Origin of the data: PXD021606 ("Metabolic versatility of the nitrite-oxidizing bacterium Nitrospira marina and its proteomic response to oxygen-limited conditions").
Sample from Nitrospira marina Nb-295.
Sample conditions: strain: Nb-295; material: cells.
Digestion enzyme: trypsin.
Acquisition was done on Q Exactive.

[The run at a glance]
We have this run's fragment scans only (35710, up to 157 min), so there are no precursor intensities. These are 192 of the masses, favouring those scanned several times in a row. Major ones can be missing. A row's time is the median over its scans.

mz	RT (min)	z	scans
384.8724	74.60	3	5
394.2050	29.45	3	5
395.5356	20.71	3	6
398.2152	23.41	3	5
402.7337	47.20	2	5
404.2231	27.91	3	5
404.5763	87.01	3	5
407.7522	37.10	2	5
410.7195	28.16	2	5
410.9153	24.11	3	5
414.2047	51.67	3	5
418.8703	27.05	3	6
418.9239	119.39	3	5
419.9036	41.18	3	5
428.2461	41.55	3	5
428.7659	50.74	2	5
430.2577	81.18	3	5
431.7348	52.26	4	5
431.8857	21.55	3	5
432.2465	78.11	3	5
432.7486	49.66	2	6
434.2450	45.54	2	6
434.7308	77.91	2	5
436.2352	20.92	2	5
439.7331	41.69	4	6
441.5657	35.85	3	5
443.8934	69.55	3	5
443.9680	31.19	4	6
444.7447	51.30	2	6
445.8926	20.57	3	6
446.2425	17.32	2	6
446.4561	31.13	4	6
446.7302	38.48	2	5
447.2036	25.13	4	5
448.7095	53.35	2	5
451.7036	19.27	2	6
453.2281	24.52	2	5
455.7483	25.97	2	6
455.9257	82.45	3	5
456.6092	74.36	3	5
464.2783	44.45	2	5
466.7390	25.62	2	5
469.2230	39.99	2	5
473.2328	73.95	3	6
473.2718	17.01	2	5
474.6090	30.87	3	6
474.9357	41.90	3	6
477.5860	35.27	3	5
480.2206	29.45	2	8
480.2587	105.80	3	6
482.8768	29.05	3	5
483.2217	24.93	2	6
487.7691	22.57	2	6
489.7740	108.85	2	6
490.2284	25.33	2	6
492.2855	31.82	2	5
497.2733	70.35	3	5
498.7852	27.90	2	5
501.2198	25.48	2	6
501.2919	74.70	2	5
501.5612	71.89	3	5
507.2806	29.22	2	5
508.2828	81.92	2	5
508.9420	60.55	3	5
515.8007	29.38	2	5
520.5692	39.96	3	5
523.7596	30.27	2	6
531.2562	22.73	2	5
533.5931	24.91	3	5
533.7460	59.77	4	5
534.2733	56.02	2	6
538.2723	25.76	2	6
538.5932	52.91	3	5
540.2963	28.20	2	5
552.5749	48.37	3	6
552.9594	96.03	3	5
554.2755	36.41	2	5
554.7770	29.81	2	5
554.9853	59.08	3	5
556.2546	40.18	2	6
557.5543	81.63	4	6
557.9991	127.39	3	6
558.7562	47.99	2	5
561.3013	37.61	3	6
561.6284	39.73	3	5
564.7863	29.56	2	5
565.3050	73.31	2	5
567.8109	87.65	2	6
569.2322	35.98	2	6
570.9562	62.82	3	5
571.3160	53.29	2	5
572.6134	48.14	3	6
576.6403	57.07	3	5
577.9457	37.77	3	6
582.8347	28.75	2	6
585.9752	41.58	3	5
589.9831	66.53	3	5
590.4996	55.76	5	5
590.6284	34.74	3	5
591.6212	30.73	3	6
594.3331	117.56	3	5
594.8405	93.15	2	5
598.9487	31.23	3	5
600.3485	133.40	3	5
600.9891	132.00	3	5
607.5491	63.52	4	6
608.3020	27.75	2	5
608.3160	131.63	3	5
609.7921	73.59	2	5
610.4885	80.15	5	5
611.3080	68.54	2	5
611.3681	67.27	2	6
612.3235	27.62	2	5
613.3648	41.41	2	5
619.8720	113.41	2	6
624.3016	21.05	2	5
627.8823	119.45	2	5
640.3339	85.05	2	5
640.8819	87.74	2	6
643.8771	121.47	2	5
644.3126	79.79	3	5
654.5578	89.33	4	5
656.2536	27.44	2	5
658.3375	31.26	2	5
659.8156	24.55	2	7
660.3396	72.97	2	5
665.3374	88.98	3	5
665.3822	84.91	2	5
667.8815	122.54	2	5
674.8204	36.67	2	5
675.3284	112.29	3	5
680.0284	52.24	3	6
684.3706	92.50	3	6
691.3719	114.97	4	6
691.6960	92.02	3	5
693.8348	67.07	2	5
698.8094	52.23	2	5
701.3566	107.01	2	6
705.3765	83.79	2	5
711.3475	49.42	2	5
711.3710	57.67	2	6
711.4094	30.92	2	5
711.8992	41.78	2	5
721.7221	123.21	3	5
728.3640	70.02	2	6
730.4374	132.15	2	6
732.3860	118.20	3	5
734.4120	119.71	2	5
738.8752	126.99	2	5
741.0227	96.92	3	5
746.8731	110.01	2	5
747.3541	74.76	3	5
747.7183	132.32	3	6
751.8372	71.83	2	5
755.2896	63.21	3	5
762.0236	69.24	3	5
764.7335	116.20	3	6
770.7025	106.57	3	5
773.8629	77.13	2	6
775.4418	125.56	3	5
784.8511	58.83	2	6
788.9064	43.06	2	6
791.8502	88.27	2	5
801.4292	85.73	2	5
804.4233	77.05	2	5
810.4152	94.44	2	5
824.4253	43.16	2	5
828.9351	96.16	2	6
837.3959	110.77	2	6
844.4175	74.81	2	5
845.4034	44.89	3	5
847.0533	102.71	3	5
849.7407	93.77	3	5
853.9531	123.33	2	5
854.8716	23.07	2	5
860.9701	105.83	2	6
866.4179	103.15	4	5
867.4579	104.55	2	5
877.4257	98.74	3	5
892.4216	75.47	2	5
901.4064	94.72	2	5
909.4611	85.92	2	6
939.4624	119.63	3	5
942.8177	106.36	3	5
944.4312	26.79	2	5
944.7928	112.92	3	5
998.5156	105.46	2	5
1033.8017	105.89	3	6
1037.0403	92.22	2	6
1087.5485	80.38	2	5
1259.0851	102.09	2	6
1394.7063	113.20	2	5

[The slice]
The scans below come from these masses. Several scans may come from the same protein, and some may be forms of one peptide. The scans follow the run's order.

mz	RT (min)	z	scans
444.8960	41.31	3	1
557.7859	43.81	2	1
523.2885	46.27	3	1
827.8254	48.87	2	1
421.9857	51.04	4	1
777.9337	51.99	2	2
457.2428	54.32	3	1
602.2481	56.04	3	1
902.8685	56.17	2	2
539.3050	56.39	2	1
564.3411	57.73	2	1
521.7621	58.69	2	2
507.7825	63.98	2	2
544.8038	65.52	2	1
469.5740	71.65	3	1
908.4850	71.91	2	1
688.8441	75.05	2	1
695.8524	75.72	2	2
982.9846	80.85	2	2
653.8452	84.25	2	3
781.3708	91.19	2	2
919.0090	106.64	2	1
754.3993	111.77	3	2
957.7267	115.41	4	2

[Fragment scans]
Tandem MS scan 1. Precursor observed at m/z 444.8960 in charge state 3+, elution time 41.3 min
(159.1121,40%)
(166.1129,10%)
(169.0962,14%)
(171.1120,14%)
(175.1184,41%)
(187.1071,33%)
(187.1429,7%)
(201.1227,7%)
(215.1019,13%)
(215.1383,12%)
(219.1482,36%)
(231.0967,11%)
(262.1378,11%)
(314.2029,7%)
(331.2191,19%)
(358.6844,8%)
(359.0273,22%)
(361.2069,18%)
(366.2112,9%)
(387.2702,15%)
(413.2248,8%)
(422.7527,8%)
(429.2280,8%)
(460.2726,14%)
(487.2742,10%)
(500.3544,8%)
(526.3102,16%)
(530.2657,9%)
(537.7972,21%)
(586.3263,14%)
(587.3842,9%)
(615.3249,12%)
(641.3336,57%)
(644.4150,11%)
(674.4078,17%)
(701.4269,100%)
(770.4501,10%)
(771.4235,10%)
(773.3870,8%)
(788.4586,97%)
Interpreted peaks:
y1 +R	175.1184
y2 +R	331.2191
y2²⁺	166.1129
y6²⁺	366.2112
y7²⁺ +I	422.7527
y8²⁺ +E	487.2742
y9²⁺ +T	537.7972
y10²⁺ +P	586.3263
y4-NH3	530.2657
Candidates:
  C[+57.0215]PTEIAITDRR selected as M+1 (99%)
Protein: Type VI secretion system contractile sheath large subunit (NIDE1978, D8PEP3, Nitrospira defluvii)

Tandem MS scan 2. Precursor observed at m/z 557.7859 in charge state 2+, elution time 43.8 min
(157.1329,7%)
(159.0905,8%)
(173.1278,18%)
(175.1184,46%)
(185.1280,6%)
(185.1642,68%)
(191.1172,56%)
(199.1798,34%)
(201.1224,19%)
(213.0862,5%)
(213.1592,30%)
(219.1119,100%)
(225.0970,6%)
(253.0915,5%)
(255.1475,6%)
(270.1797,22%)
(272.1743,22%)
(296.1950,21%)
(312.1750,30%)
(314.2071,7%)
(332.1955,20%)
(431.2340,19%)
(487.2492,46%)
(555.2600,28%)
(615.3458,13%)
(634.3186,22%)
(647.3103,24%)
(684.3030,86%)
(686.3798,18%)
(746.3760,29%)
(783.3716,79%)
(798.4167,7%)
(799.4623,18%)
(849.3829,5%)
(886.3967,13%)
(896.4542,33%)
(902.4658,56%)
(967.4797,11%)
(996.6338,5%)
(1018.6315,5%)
Interpreted peaks:
y1 +R	175.1184
y2 +H	312.1750
y4 +NE	555.2600
y5 +E	684.3030
y6 +V	783.3716
y7 +L	896.4542
b2 +FA	219.1119
b3 +L	332.1955
a2	191.1172
AL-CO internal	157.1329
AL internal	185.1280
LV-CO internal	185.1642
LV internal	213.1592
Candidates:
  FALVENEHR (99%)
Protein: Glutamate--pyruvate aminotransferase AlaC (alaC, A0ABM8QV46, Nitrospira defluvii)

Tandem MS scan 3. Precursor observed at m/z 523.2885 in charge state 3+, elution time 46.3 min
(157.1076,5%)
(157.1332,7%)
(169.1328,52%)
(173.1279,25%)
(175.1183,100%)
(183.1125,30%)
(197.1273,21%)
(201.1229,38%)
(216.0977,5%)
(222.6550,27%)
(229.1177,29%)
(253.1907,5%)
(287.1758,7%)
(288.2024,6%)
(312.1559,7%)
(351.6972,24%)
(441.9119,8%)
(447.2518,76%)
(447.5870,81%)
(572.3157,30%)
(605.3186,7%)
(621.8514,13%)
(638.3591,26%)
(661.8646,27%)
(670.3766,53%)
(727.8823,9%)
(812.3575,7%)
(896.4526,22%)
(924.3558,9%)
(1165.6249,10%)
Interpreted peaks: none made
Candidates: unknown

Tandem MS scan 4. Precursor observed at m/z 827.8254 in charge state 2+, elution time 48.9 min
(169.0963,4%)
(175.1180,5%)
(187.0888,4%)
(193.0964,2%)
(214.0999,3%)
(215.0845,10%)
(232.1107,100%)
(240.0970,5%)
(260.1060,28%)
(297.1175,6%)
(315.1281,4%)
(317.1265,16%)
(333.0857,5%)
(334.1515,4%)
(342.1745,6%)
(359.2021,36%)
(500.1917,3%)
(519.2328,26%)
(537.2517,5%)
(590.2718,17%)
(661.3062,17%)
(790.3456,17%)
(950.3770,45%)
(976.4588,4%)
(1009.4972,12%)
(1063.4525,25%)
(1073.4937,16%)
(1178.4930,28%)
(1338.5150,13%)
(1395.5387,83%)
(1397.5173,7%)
Interpreted peaks:
y1 +R	175.1180
y3 +PS	359.2021
y4 +C[+57.0215]	519.2328
y5 +A	590.2718
y6 +A	661.3062
y7 +E	790.3456
y8 +C[+57.0215]	950.3770
y9 +L	1063.4525
y10 +D	1178.4930
y11 +C[+57.0215]	1338.5150
y12 +G	1395.5387
b2 +C[+57.0215]V	260.1060
b3 +G	317.1265
y3-NH3	342.1745
a2	232.1107
GC[+57.0215]D internal	333.0857
Candidates:
  C[+57.0215]VGC[+57.0215]DLC[+57.0215]EAAC[+57.0215]PSR (99%)
Protein: NADH-quinone oxidoreductase subunit I (nuoI, A0A0K2G8Q5, Nitrospira moscoviensis)

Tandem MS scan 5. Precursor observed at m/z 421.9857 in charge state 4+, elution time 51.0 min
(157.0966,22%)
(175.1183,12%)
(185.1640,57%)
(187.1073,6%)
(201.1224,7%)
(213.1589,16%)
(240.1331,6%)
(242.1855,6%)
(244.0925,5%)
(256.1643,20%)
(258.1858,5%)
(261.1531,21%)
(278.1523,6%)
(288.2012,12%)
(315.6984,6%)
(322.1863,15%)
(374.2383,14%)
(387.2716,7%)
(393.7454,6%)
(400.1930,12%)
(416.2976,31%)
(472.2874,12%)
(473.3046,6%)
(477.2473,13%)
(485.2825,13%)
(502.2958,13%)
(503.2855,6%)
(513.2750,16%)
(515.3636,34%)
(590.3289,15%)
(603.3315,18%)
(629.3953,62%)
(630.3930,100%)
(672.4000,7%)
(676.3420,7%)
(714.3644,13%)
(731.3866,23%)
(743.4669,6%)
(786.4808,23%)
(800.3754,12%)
Interpreted peaks:
y3 +LRK	416.2976
y4 +V	515.3636
y4²⁺	258.1858
y5 +D	630.3930
y5²⁺	315.6984
y7 +GV	786.4808
y7²⁺	393.7454
b2 +GV	157.0966
a3	242.1855
Candidates:
  GVLKEDQEGVDVLRK (90%)
Protein: Uncharacterized protein (NSPZN2_160060, A0ABN7LDM9, Nitrospira defluvii)

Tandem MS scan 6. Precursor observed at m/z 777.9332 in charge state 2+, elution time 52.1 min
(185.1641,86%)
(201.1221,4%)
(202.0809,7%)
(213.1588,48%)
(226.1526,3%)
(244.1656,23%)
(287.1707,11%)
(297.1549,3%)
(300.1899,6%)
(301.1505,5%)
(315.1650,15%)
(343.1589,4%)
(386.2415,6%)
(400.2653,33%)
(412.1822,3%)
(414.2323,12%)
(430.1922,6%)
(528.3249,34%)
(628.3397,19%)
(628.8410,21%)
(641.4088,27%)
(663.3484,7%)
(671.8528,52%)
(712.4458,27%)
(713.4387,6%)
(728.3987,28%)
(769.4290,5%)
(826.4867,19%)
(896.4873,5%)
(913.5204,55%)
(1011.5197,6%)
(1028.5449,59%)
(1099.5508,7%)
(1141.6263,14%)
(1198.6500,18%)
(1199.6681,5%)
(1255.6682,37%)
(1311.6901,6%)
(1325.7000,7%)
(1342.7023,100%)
Interpreted peaks:
y2 +PK	244.1656
y3 +R	400.2653
y4 +Q	528.3249
y5 +L	641.4088
y6 +A	712.4458
y7 +N	826.4867
y8 +S	913.5204
y9 +D	1028.5449
y10 +L	1141.6263
y11 +G	1198.6500
y12 +G	1255.6682
y12²⁺	628.3397
y13 +S	1342.7023
y13²⁺	671.8528
y14²⁺ +L	728.3987
b2 +VL	213.1588
b3 +S	300.1899
b5 +GG	414.2323
b13	1311.6901
y2-H2O	226.1526
y8-NH3	896.4873
y9-NH3	1011.5197
y13-NH3²⁺	663.3484
a2	185.1641
a5	386.2415
parent-NH3²⁺	769.4290
LS internal	201.1221
SN internal	202.0809
LSGG internal	315.1650
GGLD internal	343.1589
LDSN internal	430.1922
y12²⁺ isotope	628.8410
Candidates:
  VLSGGLDSNALQRPK (99%)
Protein: Transcription termination factor Rho (rho, A0A0K2G8R5, Nitrospira moscoviensis)

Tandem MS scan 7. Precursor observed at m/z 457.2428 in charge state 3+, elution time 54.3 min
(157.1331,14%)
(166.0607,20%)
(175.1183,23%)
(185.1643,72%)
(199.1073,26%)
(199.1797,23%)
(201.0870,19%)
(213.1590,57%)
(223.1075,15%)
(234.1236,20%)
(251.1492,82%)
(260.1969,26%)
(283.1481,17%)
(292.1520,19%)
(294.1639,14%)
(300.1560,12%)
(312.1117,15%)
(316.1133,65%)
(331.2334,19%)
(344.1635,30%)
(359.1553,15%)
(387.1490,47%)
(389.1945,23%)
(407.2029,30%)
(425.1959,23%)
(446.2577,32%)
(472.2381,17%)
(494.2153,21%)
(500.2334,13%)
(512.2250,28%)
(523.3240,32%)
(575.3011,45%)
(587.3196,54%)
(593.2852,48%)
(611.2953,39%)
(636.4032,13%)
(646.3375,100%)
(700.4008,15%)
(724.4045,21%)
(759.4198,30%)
Interpreted peaks:
y2 +IK	260.1969
y3 +A	331.2334
y4 +D	446.2577
y5 +E	575.3011
y6 +A	646.3375
y7 +L	759.4198
b2 +IH	251.1492
b3 +C[+71.0371]	425.1959
b4 +S	512.2250
b5 +V	611.2953
b4-H2O	494.2153
b5-H2O	593.2852
VL-CO internal	185.1643
AE internal	201.0870
VL internal	213.1590
DAI internal	300.1560
HC[+71.0371] internal	312.1117
AED internal	316.1133
AEDA internal	387.1490
Candidates:
  IHC[+71.0371]SVLAEDAIK (90%)
Protein: Iron-sulfur cluster assembly scaffold protein IscU (iscU, A0ABM8QL31, Nitrospira defluvii)

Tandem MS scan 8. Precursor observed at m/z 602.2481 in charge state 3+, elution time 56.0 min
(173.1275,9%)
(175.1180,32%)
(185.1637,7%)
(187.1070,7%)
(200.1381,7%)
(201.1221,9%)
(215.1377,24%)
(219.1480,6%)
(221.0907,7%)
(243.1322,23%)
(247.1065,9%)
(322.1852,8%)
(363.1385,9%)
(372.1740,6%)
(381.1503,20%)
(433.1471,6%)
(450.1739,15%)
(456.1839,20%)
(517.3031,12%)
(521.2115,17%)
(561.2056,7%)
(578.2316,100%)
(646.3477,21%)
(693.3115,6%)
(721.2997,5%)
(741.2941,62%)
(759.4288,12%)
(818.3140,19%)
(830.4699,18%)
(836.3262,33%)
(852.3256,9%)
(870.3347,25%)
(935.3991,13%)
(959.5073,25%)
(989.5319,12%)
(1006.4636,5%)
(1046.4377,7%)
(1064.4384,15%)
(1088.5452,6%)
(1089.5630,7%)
Interpreted peaks:
y1 +R	175.1180
y3 +C[+57.0215]D	450.1739
y4 +A	521.2115
y5 +G	578.2316
y6 +Y	741.2941
y7 +E	870.3347
b3 +ENH	381.1503
b6 +PGW	721.2997
b7 +D	836.3262
b8 +V	935.3991
b9 +E	1064.4384
y3-NH3	433.1471
y5-NH3	561.2056
y7-H2O	852.3256
b3-H2O	363.1385
b7-H2O	818.3140
YG internal	221.0907
PGWD internal	456.1839
Candidates:
  ENHPGWDVEYGAC[+57.0215]DR (99%)
Protein: Uncharacterized protein (NSPZN2_160060, A0ABN7LDM9, Nitrospira defluvii)

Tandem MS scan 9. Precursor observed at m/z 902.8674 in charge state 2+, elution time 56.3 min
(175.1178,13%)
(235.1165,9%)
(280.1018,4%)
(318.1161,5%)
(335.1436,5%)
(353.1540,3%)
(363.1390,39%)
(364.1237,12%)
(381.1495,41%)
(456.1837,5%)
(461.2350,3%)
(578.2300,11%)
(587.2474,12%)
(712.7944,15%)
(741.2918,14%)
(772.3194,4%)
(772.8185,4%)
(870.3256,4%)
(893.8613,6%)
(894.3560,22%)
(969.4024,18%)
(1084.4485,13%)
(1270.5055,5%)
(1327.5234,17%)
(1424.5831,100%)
Same neutral mass as scan 8, in a different charge state and at about the same time. The peaks in common include scan 8's b3, y1, y5, y6 and y7.
Interpreted peaks:
y1 +R	175.1178
y5	578.2300
y6 +Y	741.2918
y7 +E	870.3256
y8 +V	969.4024
y10 +WD	1270.5055
y11 +G	1327.5234
y12 +P	1424.5831
y12²⁺	712.7944
b3 +ENH	381.1495
y13-H2O²⁺	772.3194
b3-H2O	363.1390
b3-NH3	364.1237
a3	353.1540
parent-H2O²⁺	893.8613
parent-NH3²⁺	894.3560
HP internal	235.1165
PGWD internal	456.1837
y13-H2O²⁺ isotope	772.8185
Candidates:
  ENHPGWDVEYGAC[+57.0215]DR (99%)
Protein: Uncharacterized protein (NSPZN2_160060, A0ABN7LDM9, Nitrospira defluvii)

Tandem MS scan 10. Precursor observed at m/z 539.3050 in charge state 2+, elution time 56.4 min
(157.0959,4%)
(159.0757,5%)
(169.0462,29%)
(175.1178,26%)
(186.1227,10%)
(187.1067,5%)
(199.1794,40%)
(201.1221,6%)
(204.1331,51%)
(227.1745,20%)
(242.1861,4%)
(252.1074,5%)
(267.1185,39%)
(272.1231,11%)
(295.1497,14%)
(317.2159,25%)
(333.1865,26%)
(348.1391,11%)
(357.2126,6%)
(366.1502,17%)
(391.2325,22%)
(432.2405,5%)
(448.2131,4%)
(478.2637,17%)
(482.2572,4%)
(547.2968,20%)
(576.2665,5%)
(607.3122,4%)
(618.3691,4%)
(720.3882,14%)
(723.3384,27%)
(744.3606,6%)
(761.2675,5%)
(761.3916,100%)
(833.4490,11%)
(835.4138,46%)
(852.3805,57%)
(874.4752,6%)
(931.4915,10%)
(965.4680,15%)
Interpreted peaks:
y2 +GK	204.1331
y3 +L	317.2159
y4 +D	432.2405
b4	547.2968
b6 +VD	761.3916
b7 +L	874.4752
b8 +G	931.4915
y2-H2O	186.1227
y2-NH3	187.1067
b6-NH3	744.3606
Candidates:
  RNYLVDLGK (98%)
Protein: Transcription termination/antitermination protein NusA (nusA, A0A0K2GIS2, Nitrospira moscoviensis)

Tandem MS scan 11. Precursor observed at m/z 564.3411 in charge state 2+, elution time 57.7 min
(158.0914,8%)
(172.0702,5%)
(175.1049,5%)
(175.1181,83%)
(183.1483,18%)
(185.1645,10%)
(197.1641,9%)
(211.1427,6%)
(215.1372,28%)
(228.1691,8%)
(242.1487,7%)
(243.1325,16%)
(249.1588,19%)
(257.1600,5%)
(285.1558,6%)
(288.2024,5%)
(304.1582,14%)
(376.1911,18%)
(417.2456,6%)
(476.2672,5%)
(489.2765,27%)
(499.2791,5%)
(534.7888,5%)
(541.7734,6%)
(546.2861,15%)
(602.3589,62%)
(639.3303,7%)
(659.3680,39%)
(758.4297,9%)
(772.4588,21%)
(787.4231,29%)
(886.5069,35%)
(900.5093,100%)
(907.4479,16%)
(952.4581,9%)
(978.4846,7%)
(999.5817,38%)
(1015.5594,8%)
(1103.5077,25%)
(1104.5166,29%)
Interpreted peaks:
y1 +R	175.1181
y2 +E	304.1582
y3 +I	417.2456
y4 +E	546.2861
y5 +L	659.3680
y6 +Q	787.4231
y7 +L	900.5093
y8 +V	999.5817
b2 +KV	228.1691
y1-NH3	158.0914
b2-NH3	211.1427
LE-CO internal	215.1372
LQ internal	242.1487
LE internal	243.1325
Candidates:
  KVLQLEIER (99%)
Protein: Chaperone protein ClpB (clpB, A0A0K2GCG7, Nitrospira moscoviensis)

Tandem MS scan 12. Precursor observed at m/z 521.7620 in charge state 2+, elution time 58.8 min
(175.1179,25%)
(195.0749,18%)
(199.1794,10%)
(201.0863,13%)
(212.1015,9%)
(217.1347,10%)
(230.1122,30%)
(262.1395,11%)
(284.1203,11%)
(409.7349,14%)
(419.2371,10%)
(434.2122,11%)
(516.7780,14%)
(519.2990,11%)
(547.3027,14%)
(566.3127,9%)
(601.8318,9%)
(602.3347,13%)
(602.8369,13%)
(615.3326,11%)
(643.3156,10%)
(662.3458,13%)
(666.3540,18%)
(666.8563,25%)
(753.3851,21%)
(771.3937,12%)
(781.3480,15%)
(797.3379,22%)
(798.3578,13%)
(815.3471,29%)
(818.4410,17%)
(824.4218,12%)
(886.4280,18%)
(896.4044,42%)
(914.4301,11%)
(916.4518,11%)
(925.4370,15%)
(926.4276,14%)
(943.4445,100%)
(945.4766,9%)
Interpreted peaks:
y2 +D[+21.9819]K	284.1203
y6	771.3937
y7 +D	886.4280
y8 +G	943.4445
b8	896.4044
y6-H2O	753.3851
y8-H2O	925.4370
y8-NH3	926.4276
Candidates:
  VGDQVLFDK with a sodium ion in place of a proton (+21.982 Da); the site is not settled (90%)
Protein: Co-chaperonin GroES (groS, A0A0K2GAU8, Nitrospira moscoviensis)

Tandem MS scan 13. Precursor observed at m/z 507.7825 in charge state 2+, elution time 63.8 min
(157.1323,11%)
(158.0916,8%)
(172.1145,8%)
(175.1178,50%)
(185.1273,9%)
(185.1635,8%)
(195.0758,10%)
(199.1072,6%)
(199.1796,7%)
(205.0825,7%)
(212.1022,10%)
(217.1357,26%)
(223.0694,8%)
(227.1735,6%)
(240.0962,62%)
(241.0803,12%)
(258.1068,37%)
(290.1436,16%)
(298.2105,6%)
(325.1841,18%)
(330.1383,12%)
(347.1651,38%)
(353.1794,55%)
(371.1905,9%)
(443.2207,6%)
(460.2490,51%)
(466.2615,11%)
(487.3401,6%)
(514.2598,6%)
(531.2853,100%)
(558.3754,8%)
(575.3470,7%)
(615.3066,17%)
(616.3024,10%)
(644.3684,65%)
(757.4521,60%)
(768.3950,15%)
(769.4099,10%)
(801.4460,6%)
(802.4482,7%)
Interpreted peaks:
y1 +R	175.1178
y2 +D	290.1436
y3 +G	347.1651
y4 +I	460.2490
y5 +A	531.2853
y6 +L	644.3684
y7 +L	757.4521
b2 +EQ	258.1068
b3 +L	371.1905
y1-NH3	158.0916
y3-NH3	330.1383
y4-NH3	443.2207
y5-NH3	514.2598
b2-H2O	240.0962
b2-NH3	241.0803
b3-H2O	353.1794
b4-H2O	466.2615
LA-CO internal	157.1323
LA internal	185.1273
LL-CO internal	199.1796
LL internal	227.1735
LLA internal	298.2105
Candidates:
  EQLLAIGDR (99%)
Protein: NADH-quinone oxidoreductase subunit I (nuoI, A0A0K2G8Q5, Nitrospira moscoviensis)

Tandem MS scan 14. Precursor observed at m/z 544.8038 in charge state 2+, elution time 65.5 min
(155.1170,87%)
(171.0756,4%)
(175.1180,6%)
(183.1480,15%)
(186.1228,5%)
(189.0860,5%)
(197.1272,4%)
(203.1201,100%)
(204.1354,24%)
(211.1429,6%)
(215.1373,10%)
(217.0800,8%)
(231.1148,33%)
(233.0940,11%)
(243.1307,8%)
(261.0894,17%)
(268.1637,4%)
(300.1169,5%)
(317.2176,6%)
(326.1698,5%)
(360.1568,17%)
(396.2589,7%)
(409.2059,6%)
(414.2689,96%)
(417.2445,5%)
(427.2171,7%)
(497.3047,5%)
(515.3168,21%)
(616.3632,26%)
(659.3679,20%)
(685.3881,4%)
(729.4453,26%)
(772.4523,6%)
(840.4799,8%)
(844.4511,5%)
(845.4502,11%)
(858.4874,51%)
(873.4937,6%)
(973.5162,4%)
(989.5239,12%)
Interpreted peaks: none made
Candidates: no peptide assigned

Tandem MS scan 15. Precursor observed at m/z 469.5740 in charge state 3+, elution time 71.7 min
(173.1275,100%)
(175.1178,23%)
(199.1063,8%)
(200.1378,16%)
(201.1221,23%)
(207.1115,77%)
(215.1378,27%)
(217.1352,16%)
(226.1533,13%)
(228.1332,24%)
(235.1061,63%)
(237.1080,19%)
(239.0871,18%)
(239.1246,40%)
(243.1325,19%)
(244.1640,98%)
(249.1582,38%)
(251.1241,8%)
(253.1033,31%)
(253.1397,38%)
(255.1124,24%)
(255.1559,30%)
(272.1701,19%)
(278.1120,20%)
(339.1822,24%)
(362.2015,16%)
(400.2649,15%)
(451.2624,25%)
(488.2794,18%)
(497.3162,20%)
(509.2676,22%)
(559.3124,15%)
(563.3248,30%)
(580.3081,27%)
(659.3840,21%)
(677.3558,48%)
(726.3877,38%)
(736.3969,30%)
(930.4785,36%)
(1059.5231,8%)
Interpreted peaks:
y1 +R	175.1178
y2 +P	272.1701
y3 +K	400.2649
y4 +Y	563.3248
y5 +Y	726.3877
y7 +GF	930.4785
y8 +E	1059.5231
b2 +AY	235.1061
a2	207.1115
Candidates:
  AYLEGFYYKPR (99%)
Protein: DNA polymerase III subunit alpha (dnaE, A0ABN7LVA2, Nitrospira defluvii)

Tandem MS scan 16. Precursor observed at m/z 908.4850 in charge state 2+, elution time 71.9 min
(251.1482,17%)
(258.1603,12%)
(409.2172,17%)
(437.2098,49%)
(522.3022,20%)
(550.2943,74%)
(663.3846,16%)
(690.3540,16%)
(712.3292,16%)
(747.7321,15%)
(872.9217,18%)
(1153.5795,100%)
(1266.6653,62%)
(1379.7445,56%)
Interpreted peaks:
y10	1153.5795
y11 +I	1266.6653
y12 +L	1379.7445
b4	437.2098
b5 +L	550.2943
b6 +I	663.3846
a4	409.2172
a5	522.3022
LH internal	251.1482
Candidates:
  GELHLIGATTLDEYRK (60%)
Protein: Chaperone protein ClpB (clpB, A0A0K2GCG7, Nitrospira moscoviensis), if the peptide is right

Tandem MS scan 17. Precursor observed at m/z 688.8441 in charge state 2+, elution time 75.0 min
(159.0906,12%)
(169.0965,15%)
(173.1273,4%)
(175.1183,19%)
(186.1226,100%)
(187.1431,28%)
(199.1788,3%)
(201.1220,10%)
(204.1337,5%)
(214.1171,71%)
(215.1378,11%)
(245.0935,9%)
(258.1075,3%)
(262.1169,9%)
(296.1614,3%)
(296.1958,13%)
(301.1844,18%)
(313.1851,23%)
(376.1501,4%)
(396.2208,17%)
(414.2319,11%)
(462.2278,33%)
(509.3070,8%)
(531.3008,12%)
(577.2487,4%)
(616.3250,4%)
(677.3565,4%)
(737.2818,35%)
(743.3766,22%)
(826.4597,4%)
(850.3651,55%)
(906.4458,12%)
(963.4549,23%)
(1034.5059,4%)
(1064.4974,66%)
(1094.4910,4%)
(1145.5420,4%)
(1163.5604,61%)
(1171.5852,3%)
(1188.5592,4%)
Interpreted peaks:
y1 +R	175.1183
y4 +TGE	462.2278
y5 +D	577.2487
y6 +C[+57.0215]	737.2818
y7 +L	850.3651
y8 +I	963.4549
y9 +T	1064.4974
y10 +V	1163.5604
b2 +NV	214.1171
b3 +V	313.1851
b4 +T	414.2319
y10-H2O	1145.5420
b3-NH3	296.1614
b4-H2O	396.2208
b5-H2O	509.3070
a2	186.1226
VT-CO internal	173.1273
TI-CO internal	187.1431
VT internal	201.1220
TI internal	215.1378
Candidates:
  NVVTILC[+57.0215]DTGER (99%)
Protein: cysteine synthase (cysK, D8PE91, Nitrospira defluvii)

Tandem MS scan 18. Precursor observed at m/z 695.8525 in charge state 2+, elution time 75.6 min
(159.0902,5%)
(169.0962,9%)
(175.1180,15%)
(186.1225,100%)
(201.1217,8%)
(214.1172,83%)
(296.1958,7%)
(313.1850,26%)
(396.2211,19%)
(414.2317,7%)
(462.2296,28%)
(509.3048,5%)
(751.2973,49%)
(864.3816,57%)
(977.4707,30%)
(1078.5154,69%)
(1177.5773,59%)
Interpreted peaks: none made
Candidates: no peptide assigned

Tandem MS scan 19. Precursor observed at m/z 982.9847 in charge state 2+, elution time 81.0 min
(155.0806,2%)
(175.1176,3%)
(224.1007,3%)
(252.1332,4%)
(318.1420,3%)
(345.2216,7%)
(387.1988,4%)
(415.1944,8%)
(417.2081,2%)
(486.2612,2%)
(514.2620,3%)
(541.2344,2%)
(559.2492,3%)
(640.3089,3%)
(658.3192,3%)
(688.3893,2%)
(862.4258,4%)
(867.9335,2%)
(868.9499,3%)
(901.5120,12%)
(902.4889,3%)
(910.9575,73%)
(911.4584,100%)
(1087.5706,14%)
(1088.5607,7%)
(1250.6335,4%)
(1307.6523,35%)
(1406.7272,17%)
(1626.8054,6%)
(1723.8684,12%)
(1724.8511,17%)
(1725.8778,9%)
Interpreted peaks:
y1 +R	175.1176
y3 +AV	345.2216
y6 +LTE	688.3893
y9 +GGV	901.5120
y11 +GE	1087.5706
y12 +Y	1250.6335
y13 +G	1307.6523
y14 +V	1406.7272
y16 +GY	1626.8054
y17 +P	1723.8684
y17²⁺	862.4258
y18²⁺ +P	910.9575
b6	559.2492
b7 +V	658.3192
b3-H2O	224.1007
b6-H2O	541.2344
b7-H2O	640.3089
PG internal	155.0806
PPG internal	252.1332
PGY internal	318.1420
PPGY internal	415.1944
PPGYV internal	514.2620
y18²⁺ isotope	911.4584
Candidates:
  GSPPGYVGYGEGGVLTEAVR (99%)
Protein: Type VI secretion ATPase, ClpV1 family (clpV1, D8PEQ0, Nitrospira defluvii)

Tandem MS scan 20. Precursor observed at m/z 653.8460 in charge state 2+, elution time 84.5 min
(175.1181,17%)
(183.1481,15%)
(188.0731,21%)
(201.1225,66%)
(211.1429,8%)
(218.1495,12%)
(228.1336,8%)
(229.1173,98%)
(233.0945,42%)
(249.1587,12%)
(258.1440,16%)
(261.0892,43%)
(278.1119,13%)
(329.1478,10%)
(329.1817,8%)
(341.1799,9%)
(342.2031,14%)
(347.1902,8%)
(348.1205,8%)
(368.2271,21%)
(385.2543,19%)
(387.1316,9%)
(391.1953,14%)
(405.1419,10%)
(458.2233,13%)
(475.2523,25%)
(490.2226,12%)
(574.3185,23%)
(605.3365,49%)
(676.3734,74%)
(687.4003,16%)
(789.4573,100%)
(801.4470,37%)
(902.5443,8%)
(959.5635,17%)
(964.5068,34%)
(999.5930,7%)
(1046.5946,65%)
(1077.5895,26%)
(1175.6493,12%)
Interpreted peaks:
y1 +R	175.1181
y3 +PL	385.2543
y5 +GY	605.3365
y6 +A	676.3734
y7 +I	789.4573
y10 +TGV	1046.5946
b2 +ME	261.0892
y3-NH3	368.2271
a2	233.0945
PL-CO internal	183.1481
PL internal	211.1429
TGV internal	258.1440
Candidates:
  METGVIAGYPLR (99%)
Protein: Elongation factor G (fusA, A0A0K2G9I2, Nitrospira moscoviensis)

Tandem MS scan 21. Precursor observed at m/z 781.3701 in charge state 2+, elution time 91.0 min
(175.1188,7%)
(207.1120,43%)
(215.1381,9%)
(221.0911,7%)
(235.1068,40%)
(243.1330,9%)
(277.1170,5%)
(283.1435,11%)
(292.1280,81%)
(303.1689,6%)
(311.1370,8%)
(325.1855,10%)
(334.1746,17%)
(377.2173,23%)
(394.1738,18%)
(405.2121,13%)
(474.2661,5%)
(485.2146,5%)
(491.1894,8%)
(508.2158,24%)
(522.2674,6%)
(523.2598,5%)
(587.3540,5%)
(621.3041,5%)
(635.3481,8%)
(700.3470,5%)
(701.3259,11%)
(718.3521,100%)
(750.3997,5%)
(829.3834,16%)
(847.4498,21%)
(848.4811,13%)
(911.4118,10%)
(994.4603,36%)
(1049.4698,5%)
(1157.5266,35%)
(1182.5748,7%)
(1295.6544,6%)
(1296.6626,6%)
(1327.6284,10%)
Interpreted peaks:
y3 +C[+57.0215]SK	394.1738
y4 +N	508.2158
y5 +L	621.3041
y6 +P	718.3521
y8 +FE	994.4603
y9 +Y	1157.5266
y11 +GL	1327.6284
b2 +AY	235.1068
b3 +G	292.1280
b4 +L	405.2121
y4-NH3	491.1894
y6-H2O	700.3470
y6-NH3	701.3259
y7-H2O	829.3834
a2	207.1120
a4	377.2173
YG internal	221.0911
FE internal	277.1170
YF-CO internal	283.1435
YF internal	311.1370
PLN internal	325.1855
YGL internal	334.1746
PLNC[+57.0215] internal	485.2146
Candidates:
  AYGLYFEPLNC[+57.0215]SK (99%)
Protein: Peroxiredoxin (bcp2, A0A0K2GIB3, Nitrospira moscoviensis)

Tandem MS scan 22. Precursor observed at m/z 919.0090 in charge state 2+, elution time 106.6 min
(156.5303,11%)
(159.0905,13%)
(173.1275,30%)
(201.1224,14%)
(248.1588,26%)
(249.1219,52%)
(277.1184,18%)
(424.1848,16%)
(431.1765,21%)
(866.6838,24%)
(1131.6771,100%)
Interpreted peaks:
y2 +TK	248.1588
y10	1131.6771
b2 +TV	201.1224
b4 +DD	431.1765
a2	173.1275
Candidates:
  TVDDFKPYLVALNLTK (90%)
Protein: Radical SAM superfamily protein, putative Coenzyme PQQ synthesis protein E (NIDE0561, D8PAS6, Nitrospira defluvii)

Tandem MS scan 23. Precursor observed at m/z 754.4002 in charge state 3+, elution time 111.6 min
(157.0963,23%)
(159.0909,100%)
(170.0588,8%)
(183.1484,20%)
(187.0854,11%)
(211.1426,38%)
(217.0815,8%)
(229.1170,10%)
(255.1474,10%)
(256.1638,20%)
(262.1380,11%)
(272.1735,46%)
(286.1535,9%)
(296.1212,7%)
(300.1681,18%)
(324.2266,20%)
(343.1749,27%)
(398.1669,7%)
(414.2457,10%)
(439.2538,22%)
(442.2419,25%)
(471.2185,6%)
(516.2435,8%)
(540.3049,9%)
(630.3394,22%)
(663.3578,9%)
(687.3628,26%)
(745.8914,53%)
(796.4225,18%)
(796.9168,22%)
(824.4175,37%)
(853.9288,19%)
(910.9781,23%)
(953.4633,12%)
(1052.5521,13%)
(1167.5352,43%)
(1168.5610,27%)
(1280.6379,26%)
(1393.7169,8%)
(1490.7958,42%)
Interpreted peaks: none made
Candidates: no confident match

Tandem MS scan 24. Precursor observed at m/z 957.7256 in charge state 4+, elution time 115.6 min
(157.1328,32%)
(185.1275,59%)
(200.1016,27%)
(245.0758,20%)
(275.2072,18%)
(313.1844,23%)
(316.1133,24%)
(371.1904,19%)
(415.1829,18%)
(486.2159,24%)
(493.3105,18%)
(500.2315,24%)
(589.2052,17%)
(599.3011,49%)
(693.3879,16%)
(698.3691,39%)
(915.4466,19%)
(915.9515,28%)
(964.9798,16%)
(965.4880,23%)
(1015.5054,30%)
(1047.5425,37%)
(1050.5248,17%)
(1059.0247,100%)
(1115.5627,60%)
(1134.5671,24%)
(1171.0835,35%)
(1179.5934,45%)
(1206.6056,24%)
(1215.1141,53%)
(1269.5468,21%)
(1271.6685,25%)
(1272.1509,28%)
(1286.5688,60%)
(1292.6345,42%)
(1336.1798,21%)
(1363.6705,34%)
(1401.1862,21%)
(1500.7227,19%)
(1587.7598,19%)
Interpreted peaks:
y17²⁺	1050.5248
y20²⁺ +TDL	1215.1141
y21²⁺ +L	1271.6685
b12	1286.5688
b14 +LT	1500.7227
y20-NH3²⁺	1206.6056
b12-NH3	1269.5468
Candidates:
  ASDGTTQYFMAILTDLSEREQM[+15.9949]LEALRHTEQVK (60%)
Protein: histidine kinase (NIDE1772, D8PE44, Nitrospira defluvii), if the peptide is right

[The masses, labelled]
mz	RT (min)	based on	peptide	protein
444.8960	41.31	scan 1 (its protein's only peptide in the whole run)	C[+57.0215]PTEIAITDRR selected as M+1	Type VI secretion system contractile sheath large subunit (D8PEP3) (rests on one peptide)
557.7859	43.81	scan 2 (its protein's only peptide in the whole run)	FALVENEHR	alaC (rests on one peptide)
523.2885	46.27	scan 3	unlabelled	-
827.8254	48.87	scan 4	C[+57.0215]VGC[+57.0215]DLC[+57.0215]EAAC[+57.0215]PSR	nuoI
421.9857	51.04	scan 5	GVLKEDQEGVDVLRK	Uncharacterized protein (A0ABN7LDM9)
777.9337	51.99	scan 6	VLSGGLDSNALQRPK	rho
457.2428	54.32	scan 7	IHC[+71.0371]SVLAEDAIK	iscU
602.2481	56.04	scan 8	ENHPGWDVEYGAC[+57.0215]DR	Uncharacterized protein (A0ABN7LDM9)
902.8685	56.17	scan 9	ENHPGWDVEYGAC[+57.0215]DR	Uncharacterized protein (A0ABN7LDM9)
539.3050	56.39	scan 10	RNYLVDLGK	nusA
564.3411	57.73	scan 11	KVLQLEIER	clpB
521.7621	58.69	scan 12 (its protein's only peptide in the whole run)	VGDQVLFDK and a sodium ion in place of a proton (+21.982 Da), position not fixed by the fragments	groS (rests on one peptide)
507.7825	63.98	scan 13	EQLLAIGDR	nuoI
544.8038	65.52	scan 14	unlabelled	-
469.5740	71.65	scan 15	AYLEGFYYKPR	dnaE
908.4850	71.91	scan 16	GELHLIGATTLDEYRK (uncertain)	clpB, if the peptide is right
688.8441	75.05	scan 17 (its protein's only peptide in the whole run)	NVVTILC[+57.0215]DTGER	cysK (rests on one peptide)
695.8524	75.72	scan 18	unlabelled	-
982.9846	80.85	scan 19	GSPPGYVGYGEGGVLTEAVR	clpV1
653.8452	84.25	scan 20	METGVIAGYPLR	fusA
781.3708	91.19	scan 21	AYGLYFEPLNC[+57.0215]SK	bcp2
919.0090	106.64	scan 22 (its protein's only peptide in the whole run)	TVDDFKPYLVALNLTK	Radical SAM superfamily protein, putative Coenzyme PQQ synthesis protein E (D8PAS6) (rests on one peptide)
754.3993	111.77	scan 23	unlabelled	-
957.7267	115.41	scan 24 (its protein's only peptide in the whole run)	ASDGTTQYFMAILTDLSEREQM[+15.9949]LEALRHTEQVK (uncertain)	histidine kinase (D8PE44), if the peptide is right (rests on one peptide)

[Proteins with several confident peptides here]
- Scans 4 and 13: 2 peptides of NADH-quinone oxidoreductase subunit I (nuoI, A0A0K2G8Q5, Nitrospira moscoviensis). These scans cover residues 66-79 and 143-151 of its 182 residues.
- Scans 5, 8 and 9: 2 peptides of Uncharacterized protein (NSPZN2_160060, A0ABN7LDM9, Nitrospira defluvii). These scans cover residues 102-116 and 316-330 of its 343 residues.